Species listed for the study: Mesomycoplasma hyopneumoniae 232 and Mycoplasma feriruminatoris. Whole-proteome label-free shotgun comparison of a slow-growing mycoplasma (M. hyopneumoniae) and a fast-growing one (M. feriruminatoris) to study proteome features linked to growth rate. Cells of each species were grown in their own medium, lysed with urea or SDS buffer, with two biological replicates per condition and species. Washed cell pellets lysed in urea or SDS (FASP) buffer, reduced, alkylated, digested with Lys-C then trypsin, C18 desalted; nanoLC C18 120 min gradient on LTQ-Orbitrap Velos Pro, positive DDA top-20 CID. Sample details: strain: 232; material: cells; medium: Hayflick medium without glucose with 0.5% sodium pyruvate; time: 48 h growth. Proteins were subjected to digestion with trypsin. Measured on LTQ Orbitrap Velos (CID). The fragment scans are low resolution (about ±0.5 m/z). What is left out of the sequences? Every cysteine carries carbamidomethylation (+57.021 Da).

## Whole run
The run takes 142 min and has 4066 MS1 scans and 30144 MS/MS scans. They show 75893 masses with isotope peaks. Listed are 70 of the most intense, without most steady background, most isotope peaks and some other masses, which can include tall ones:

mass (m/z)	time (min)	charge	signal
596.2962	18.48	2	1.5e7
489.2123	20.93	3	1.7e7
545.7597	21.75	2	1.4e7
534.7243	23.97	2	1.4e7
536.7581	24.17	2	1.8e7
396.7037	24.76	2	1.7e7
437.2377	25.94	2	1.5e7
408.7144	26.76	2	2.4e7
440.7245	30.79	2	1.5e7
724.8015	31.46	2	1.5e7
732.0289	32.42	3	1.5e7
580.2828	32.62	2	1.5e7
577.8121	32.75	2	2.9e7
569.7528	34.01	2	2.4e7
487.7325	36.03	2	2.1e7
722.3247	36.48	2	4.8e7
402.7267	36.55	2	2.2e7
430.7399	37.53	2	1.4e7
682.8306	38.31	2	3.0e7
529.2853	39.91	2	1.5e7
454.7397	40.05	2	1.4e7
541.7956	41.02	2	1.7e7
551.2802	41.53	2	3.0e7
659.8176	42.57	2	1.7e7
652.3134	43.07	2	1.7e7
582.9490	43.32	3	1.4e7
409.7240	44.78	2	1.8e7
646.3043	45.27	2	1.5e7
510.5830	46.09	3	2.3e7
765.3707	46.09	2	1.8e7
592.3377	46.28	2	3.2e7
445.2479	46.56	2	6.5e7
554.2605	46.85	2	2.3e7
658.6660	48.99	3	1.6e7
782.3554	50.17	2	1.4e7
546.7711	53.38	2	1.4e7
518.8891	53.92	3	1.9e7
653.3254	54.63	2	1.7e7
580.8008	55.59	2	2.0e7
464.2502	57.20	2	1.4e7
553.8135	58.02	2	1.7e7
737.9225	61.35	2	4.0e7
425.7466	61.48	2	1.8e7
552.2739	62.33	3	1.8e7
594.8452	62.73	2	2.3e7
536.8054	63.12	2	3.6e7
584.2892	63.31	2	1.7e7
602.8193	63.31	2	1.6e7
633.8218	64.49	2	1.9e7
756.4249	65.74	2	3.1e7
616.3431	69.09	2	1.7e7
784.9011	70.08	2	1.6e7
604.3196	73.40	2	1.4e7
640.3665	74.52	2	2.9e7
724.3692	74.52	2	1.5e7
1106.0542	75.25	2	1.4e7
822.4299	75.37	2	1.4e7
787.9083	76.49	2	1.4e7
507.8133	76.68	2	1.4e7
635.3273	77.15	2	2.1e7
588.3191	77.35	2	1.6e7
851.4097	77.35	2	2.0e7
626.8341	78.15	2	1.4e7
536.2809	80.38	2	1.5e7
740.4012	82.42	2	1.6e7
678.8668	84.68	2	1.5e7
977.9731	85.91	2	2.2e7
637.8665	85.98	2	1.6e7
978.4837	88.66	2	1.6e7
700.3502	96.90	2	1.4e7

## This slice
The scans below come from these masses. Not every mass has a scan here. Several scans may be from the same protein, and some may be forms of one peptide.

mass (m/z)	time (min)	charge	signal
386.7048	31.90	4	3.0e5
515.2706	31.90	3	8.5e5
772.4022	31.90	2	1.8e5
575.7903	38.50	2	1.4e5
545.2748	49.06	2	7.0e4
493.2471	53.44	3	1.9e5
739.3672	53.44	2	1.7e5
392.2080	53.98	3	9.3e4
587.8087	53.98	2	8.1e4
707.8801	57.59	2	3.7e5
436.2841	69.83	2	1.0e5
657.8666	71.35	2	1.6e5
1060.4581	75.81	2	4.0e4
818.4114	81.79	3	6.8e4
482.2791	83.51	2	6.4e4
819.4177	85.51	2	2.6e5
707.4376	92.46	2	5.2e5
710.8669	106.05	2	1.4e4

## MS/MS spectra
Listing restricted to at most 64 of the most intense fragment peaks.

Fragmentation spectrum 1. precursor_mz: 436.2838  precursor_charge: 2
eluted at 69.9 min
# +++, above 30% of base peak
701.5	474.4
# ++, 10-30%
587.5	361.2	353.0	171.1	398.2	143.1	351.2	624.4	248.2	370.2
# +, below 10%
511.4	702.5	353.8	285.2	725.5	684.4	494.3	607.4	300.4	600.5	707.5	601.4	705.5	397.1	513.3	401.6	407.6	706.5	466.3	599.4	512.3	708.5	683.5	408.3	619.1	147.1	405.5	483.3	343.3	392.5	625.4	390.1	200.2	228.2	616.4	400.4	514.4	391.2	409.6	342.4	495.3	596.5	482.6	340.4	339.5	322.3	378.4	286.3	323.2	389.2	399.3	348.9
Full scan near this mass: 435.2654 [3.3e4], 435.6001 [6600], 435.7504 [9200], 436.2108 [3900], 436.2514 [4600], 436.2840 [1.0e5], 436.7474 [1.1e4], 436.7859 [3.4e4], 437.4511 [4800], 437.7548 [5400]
Top hit: GLNILLTK, probability 0.99
What each peak is:
143.1 a2
147.1 y1
171.1 b2
248.2 y2
285.2 b3
343.3 y3-H2O
351.2 y6(2+)
361.2 y3
370.2 a4
398.2 b4
399.3 b4+i
474.4 y4
483.3 a5
494.3 b5-NH3
495.3 b5-NH3+i
511.4 b5
512.3 b5+i
587.5 y5
607.4 b6-NH3
624.4 b6
625.4 b6+i
683.5 y6-H2O
684.4 y6-NH3
701.5 y6
702.5 y6+i
707.5 b7-H2O
725.5 b7

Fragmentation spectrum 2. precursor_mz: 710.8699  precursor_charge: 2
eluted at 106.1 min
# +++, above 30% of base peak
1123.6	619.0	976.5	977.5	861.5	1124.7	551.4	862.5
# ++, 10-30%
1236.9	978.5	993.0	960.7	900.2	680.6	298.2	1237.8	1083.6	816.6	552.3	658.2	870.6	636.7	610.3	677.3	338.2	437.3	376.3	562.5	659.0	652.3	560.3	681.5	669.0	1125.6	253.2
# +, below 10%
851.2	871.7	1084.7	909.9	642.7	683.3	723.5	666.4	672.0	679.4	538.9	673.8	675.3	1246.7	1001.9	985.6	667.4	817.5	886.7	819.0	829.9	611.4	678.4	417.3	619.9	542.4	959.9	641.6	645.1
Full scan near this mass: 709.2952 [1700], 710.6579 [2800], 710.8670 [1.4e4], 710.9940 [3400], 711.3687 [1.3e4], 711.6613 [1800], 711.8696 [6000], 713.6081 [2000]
Top hit: ALLFDYFNVYR, probability 0.99
What each peak is:
298.2 b3
338.2 y2
417.3 a4
437.3 y3
542.4 b5-H2O
551.4 y4
552.3 y4+i
560.3 b5
562.5 y8(2+)
619.0 y9(2+)
675.3 y10(2+)
723.5 b6
861.5 y6
862.5 y6+i
870.6 b7
871.7 b7+i
976.5 y7
977.5 y7+i
1083.6 b9
1084.7 b9+i
1123.6 y8
1124.7 y8+i
1246.7 b10

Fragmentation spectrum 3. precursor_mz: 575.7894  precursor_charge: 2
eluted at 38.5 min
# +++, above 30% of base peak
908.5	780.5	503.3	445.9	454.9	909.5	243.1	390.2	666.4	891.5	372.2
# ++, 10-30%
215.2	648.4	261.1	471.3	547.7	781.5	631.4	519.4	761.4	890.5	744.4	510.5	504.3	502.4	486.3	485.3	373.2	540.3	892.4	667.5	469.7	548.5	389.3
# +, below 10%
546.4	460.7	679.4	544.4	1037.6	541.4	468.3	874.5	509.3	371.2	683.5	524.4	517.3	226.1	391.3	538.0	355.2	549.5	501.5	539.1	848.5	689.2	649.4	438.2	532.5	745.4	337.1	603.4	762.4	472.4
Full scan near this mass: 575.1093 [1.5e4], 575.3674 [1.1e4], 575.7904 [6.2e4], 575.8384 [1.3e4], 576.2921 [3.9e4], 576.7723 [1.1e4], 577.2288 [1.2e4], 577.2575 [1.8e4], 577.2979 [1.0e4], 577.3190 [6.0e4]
Top hit: LEQNYIENK, probability 0.99
What each peak is:
215.2 a2
243.1 b2
261.1 y2
371.2 b3
390.2 y3
391.3 y3+i
454.9 y7(2+)
468.3 b4-NH3
485.3 b4
486.3 y4-NH3
503.3 y4
504.3 y4+i
519.4 y8(2+)
631.4 b5-NH3
648.4 b5
666.4 y5
667.5 y5+i
744.4 b6-NH3
745.4 b6-NH3+i
761.4 b6
780.5 y6
781.5 y6+i
890.5 b7
891.5 y7-NH3
892.4 y7-NH3+i
908.5 y7
909.5 y7+i
1037.6 y8

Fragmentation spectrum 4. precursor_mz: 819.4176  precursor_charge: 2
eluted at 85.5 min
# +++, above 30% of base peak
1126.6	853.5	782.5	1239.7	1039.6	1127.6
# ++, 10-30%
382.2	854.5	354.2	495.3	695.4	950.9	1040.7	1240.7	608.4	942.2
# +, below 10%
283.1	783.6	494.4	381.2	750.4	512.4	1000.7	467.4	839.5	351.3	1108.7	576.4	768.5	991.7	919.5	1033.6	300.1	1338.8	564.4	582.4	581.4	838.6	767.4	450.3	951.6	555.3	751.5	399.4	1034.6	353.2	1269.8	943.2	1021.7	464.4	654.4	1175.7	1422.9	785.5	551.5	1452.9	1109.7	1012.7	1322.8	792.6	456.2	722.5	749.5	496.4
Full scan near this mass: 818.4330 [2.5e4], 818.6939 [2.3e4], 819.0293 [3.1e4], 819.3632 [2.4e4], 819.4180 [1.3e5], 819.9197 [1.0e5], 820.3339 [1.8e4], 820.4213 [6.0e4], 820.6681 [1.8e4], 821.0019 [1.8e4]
Top hit: QGNVISWASSGSIGFK, probability 0.99
What each peak is:
283.1 b3-NH3
300.1 b3
351.3 y3
381.2 b4-H2O
382.2 b4-NH3
399.4 b4
464.4 y4
494.4 b5-H2O
495.3 b5-NH3
496.4 b5-NH3+i
512.4 b5
551.5 y5
581.4 b6-H2O
582.4 b6-NH3
608.4 y6
695.4 y7
767.4 b7-H2O
768.5 b7-NH3
782.5 y8
783.6 y8+i
785.5 b7
838.6 b8-H2O
839.5 b8-NH3
853.5 y9
854.5 y9+i
1021.7 y10-H2O
1039.6 y10
1040.7 y10+i
1108.7 y11-H2O
1109.7 y11-H2O+i
1126.6 y11
1127.6 y11+i
1239.7 y12
1240.7 y12+i
1269.8 b13-H2O
1338.8 y13
1452.9 y14

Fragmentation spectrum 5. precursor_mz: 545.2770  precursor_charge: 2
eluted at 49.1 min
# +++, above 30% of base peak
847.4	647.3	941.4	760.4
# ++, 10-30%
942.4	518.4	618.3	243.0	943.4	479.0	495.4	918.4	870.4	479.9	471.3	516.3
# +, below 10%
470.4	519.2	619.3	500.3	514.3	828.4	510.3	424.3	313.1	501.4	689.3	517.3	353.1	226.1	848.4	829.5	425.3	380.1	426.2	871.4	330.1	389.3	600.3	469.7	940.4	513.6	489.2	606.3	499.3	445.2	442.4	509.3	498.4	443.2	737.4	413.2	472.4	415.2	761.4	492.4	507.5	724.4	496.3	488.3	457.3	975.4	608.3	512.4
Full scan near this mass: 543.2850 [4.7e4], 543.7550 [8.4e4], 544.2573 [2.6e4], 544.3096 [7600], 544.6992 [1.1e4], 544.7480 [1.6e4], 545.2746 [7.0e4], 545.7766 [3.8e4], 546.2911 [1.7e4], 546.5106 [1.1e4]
Top hit: NGASLEELEK, probability 0.99
What each peak is:
226.1 b3-NH3
243.0 b3
313.1 b4-NH3
330.1 b4
389.3 y3
424.3 y7(2+)
443.2 b5
488.3 y9(2+)
500.3 y4-H2O
518.4 y4
519.2 y4+i
647.3 y5
760.4 y6
761.4 y6+i
847.4 y7
848.4 y7+i
918.4 y8
975.4 y9

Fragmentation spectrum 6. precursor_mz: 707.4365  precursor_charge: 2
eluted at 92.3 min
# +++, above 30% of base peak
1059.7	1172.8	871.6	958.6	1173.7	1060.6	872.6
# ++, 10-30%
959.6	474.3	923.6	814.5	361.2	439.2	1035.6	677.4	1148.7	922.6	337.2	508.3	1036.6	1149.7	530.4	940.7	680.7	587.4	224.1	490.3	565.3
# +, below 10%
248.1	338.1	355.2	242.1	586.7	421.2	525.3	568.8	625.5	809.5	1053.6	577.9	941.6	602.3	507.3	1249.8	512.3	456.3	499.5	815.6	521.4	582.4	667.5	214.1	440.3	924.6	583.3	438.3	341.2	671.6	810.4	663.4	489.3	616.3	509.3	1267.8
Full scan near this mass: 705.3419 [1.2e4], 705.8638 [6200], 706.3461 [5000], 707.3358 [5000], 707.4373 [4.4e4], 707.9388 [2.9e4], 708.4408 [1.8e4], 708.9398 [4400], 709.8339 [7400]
Against scan 1, this peptide measures about 542.31 Da heavier. The peaks in common include that scan's y2, y3, y4 and y5. Shifted by that mass: that scan's b4 to 940.7 (b9 here), b5 to 1053.6 (b10 here).
Top hit: QIITSGLNILLTK, probability 0.99
What each peak is:
214.1 a2
224.1 b2-H2O
242.1 b2
248.1 y2
337.2 b3-H2O
355.2 b3
361.2 y3
438.3 b4-H2O
439.2 b4-NH3
440.3 b4-NH3+i
474.3 y4
521.4 y10-H2O(2+)
525.3 b5-H2O
530.4 y10(2+)
577.9 y11-H2O(2+)
582.4 b6-H2O
587.4 y5
809.5 b8-H2O
814.5 y7
815.6 y7+i
871.6 y8
872.6 y8+i
922.6 b9-H2O
923.6 b9-NH3
924.6 b9-NH3+i
940.7 b9
958.6 y9
959.6 y9+i
1035.6 b10-H2O
1053.6 b10
1059.7 y10
1060.6 y10+i
1148.7 b11-H2O
1172.8 y11
1173.7 y11+i
1249.8 b12-H2O

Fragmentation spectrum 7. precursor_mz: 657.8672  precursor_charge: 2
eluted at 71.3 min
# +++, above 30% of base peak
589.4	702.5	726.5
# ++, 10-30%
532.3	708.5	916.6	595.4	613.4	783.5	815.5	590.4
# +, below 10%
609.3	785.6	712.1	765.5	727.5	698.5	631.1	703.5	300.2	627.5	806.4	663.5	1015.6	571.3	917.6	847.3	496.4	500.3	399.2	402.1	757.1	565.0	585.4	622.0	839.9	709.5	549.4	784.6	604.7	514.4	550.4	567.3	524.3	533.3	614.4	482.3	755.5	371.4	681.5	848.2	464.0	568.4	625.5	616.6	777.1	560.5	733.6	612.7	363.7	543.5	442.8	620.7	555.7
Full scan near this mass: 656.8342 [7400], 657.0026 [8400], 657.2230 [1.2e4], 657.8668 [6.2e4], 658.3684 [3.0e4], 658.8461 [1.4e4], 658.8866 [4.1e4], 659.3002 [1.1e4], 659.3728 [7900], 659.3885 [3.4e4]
Top hit: GELVTLLGPSGSGK, probability 0.99
What each peak is:
300.2 b3
371.4 a4
399.2 b4
482.3 b5-H2O
500.3 b5
514.4 y6-H2O
532.3 y6
533.3 y6+i
565.0 y12(2+)
571.3 y7-H2O
585.4 a6
589.4 y7
590.4 y7+i
595.4 b6-H2O
613.4 b6
614.4 b6+i
698.5 a7
702.5 y8
703.5 y8+i
708.5 b7-H2O
709.5 b7-H2O+i
726.5 b7
727.5 b7+i
755.5 a8
765.5 b8-H2O
783.5 b8
784.6 b8+i
815.5 y9
916.6 y10
917.6 y10+i
1015.6 y11

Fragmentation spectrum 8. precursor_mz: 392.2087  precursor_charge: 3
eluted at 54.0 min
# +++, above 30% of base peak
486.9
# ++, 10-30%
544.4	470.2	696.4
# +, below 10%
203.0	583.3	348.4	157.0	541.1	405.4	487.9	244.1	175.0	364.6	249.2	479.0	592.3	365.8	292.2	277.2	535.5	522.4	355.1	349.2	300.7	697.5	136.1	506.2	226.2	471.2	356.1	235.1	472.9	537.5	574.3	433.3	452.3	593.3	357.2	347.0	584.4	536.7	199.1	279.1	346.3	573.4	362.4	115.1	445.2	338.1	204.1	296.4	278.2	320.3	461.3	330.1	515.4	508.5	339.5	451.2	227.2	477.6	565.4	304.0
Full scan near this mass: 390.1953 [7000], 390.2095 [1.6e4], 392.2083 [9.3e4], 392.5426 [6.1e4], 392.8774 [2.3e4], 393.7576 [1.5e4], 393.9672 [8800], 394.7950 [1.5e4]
Top hit: SDYILIDAHK, probability 0.99
What each peak is:
136.1 imm. Y
175.0 a2
203.0 b2
292.2 y5(2+)
355.1 y3
405.4 y7(2+)
470.2 y4
471.2 y4+i
486.9 y8(2+)
544.4 y9(2+)
583.3 y5
584.4 y5+i
592.3 b5
593.3 b5+i
696.4 y6
697.5 y6+i

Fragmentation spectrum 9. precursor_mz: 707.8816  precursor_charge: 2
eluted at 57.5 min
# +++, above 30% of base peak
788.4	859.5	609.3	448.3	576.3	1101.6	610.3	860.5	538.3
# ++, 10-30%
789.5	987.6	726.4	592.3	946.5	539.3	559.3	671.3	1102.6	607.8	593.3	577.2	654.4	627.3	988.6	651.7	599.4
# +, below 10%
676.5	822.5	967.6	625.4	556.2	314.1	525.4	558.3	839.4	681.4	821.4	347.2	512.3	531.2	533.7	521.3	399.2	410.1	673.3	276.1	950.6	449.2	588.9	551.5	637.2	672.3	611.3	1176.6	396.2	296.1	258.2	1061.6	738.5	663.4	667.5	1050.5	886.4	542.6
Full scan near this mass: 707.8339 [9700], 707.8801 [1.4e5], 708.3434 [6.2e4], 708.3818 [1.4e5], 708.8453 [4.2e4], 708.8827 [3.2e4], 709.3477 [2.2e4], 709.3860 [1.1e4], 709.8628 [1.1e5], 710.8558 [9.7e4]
Top hit: EAINQAVLQTAEK, probability 0.99
What each peak is:
258.2 y2-H2O
276.1 y2
296.1 b3-H2O
314.1 b3
347.2 y3
410.1 b4-H2O
448.3 y4
449.2 y4+i
538.3 b5-H2O
551.5 y10(2+)
556.2 b5
558.3 y5-H2O
559.3 y5-NH3
576.3 y5
577.2 y5+i
607.8 y11(2+)
609.3 b6-H2O
610.3 b6-H2O+i
627.3 b6
671.3 y6-H2O
726.4 b7
788.4 y7
789.5 y7+i
821.4 b8-H2O
822.5 b8-NH3
839.4 b8
859.5 y8
860.5 y8+i
950.6 b9-NH3
967.6 b9
987.6 y9
988.6 y9+i
1050.5 b10-H2O
1101.6 y10
1102.6 y10+i

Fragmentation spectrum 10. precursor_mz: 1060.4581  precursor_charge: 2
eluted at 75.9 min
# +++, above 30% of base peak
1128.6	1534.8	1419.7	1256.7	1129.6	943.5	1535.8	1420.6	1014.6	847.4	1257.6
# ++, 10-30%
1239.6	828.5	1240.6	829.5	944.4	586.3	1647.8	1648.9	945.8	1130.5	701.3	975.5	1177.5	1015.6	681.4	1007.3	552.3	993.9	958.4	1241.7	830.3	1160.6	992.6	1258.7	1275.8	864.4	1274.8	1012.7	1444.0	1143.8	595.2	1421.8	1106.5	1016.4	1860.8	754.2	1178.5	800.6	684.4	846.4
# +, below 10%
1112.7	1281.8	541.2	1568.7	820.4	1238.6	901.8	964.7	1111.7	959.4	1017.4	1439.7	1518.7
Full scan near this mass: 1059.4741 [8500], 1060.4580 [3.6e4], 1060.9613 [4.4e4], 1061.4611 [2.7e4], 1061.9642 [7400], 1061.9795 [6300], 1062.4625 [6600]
Top hit: DNENLDYQNADFEYEIK, probability 0.99
What each peak is:
552.3 y4
586.3 b5
681.4 y5
684.4 b6-NH3
701.3 b6
828.5 y6
846.4 b7-H2O
847.4 b7-NH3
864.4 b7
943.5 y7
944.4 y7+i
975.5 b8-NH3
1014.6 y8
1015.6 y8+i
1106.5 b9
1128.6 y9
1129.6 y9+i
1160.6 b10-NH3
1177.5 b10
1178.5 b10+i
1239.6 y10-NH3
1240.6 y10-NH3+i
1256.7 y10
1257.6 y10+i
1419.7 y11
1420.6 y11+i
1439.7 b12
1534.8 y12
1535.8 y12+i
1568.7 b13
1647.8 y13
1648.9 y13+i
1860.8 b15

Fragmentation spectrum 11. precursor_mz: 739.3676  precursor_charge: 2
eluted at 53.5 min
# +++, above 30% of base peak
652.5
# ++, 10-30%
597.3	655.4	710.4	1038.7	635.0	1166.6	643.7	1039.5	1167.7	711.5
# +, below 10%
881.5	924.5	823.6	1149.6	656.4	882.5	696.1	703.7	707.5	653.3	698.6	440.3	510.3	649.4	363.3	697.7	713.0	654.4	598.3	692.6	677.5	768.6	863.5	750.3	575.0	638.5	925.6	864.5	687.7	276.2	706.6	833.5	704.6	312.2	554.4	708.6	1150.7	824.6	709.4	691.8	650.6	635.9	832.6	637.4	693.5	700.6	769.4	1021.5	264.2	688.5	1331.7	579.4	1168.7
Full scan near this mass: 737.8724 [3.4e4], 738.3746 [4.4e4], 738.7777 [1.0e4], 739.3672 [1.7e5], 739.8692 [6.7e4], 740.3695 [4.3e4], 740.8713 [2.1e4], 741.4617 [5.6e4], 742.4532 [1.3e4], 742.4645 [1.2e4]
Top hit: SSHQNTIISFTDK, probability 0.99
What each peak is:
312.2 b3
363.3 y3
440.3 b4
510.3 y4
554.4 b5
597.3 y5
598.3 y5+i
637.4 b6-H2O
652.5 y11(2+)
655.4 b6
656.4 b6+i
696.1 y12(2+)
710.4 y6
711.5 y6+i
750.3 b7-H2O
823.6 y7
824.6 y7+i
863.5 b8-H2O
881.5 b8
924.5 y8
925.6 y8+i
1021.5 y9-NH3
1038.7 y9
1039.5 y9+i
1149.6 y10-NH3
1150.7 y10-NH3+i
1166.6 y10
1167.7 y10+i
1331.7 b12

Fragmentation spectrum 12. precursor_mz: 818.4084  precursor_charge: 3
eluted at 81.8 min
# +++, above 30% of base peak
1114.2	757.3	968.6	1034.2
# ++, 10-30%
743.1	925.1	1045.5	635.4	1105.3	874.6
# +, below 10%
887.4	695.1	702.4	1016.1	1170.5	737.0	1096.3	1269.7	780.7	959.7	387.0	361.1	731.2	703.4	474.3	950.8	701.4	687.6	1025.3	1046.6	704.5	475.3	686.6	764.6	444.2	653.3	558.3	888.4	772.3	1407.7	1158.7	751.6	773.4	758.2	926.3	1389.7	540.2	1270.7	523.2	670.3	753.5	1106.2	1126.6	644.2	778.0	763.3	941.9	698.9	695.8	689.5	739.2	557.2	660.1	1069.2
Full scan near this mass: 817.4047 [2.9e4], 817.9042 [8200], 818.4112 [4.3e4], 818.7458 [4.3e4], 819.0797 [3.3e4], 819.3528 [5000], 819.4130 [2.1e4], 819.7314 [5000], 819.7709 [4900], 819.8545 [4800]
Top hit: IICMSTGYIQQIGTPTELYHK, probability 0.99
What each peak is:
743.1 y19(3+)
763.3 b7
764.6 y13(2+)
874.6 y15(2+)
887.4 y7
888.4 y7+i
925.1 y16(2+)
968.6 y17(2+)
1034.2 y18(2+)
1045.5 y9
1046.6 y9+i
1105.3 y19-H2O(2+) or y19-NH3(2+)
1114.2 y19(2+)
1158.7 y10
1170.5 y20(2+)

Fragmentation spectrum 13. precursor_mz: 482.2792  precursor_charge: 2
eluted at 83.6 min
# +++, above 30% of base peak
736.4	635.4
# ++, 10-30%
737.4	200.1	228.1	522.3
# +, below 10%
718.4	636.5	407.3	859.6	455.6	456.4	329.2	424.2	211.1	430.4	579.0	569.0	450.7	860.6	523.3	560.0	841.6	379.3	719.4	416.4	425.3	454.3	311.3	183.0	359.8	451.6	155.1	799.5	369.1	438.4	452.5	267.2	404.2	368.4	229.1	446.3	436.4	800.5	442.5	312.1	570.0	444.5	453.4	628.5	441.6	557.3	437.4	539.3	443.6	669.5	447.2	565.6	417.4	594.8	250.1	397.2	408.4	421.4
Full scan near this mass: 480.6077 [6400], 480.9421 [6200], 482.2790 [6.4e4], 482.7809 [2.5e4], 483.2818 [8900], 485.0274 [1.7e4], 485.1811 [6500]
Top hit: NLTIDFLK, probability 0.99
What each peak is:
200.1 a2
211.1 b2-NH3
228.1 b2
311.3 b3-H2O
329.2 b3
407.3 y3
408.4 y3+i
424.2 b4-H2O
522.3 y4
523.3 y4+i
635.4 y5
636.5 y5+i
718.4 y6-H2O
736.4 y6
737.4 y6+i
799.5 b7-H2O

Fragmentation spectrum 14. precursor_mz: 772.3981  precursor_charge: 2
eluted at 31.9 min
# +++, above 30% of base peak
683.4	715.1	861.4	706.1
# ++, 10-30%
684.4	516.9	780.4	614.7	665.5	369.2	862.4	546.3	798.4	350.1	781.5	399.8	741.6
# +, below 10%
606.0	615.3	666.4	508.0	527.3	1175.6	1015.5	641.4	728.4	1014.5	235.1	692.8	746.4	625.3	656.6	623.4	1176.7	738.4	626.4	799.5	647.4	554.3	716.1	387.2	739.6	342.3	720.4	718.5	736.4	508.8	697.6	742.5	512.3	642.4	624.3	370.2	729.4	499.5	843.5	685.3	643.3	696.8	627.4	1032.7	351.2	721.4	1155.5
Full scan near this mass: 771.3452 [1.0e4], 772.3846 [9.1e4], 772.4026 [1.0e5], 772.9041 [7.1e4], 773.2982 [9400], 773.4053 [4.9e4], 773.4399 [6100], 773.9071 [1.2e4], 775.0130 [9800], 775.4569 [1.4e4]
Top hit: DVTPVPHN[Deamidated]GTRPPR, probability 0.90
What each peak is:
369.2 y3
370.2 y3+i
399.8 y7(2+)
508.0 y9-H2O(2+)
512.3 b5
516.9 y9(2+)
606.0 y11-H2O(2+)
614.7 y11(2+)
665.5 y12(2+) or y6-H2O
683.4 y6
684.4 y6+i
706.1 y13-H2O(2+)
715.1 y13(2+)
728.4 b7-H2O
729.4 b7-H2O+i
746.4 b7
780.4 y7-H2O
781.5 y7-H2O+i
798.4 y7
799.5 y7+i
843.5 b8-H2O
861.4 b8
862.4 b8+i
1014.5 y9-H2O
1015.5 y9-NH3
1032.7 y9
1175.6 b11
1176.7 b11+i

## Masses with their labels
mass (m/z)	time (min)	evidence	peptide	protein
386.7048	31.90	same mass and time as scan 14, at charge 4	DVTPVPHN[Deamidated]GTRPPR	rpsK
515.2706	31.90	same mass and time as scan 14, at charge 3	DVTPVPHN[Deamidated]GTRPPR	rpsK
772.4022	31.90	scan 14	DVTPVPHN[Deamidated]GTRPPR	rpsK
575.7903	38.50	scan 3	LEQNYIENK	potA
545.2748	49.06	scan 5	NGASLEELEK	potA
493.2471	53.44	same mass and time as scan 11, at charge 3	SSHQNTIISFTDK	rpsK
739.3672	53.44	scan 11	SSHQNTIISFTDK	rpsK
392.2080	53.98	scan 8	SDYILIDAHK	potA
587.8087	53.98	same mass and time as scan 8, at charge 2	SDYILIDAHK	potA
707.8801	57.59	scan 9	EAINQAVLQTAEK	potA
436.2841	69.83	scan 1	GLNILLTK	rpsK
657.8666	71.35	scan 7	GELVTLLGPSGSGK	potA
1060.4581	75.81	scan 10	DNENLDYQNADFEYEIK	potA
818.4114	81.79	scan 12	IICMSTGYIQQIGTPTELYHK	potA
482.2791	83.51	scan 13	NLTIDFLK	potA
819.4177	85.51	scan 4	QGNVISWASSGSIGFK	rpsK
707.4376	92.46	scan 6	QIITSGLNILLTK	rpsK
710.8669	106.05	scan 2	ALLFDYFNVYR	potA

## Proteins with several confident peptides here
- Scans 1, 4, 6, 11 and 14: 5 peptides of Small ribosomal subunit protein uS11 (rpsK, Q601J0, Mesomycoplasma hyopneumoniae). These scans cover residues 25-53 and 99-125 of its 134 residues.
- Scans 2, 3, 5, 7, 8, 9, 10, 12 and 13: 9 peptides of ABC transporter ATP-binding protein (potA, Q600S4, Mesomycoplasma hyopneumoniae). These scans cover residues 4-20, 64-77, 164-173, 176-186, 208-217, 223-230, 401-409, 482-494 and 578-598 of its 725 residues.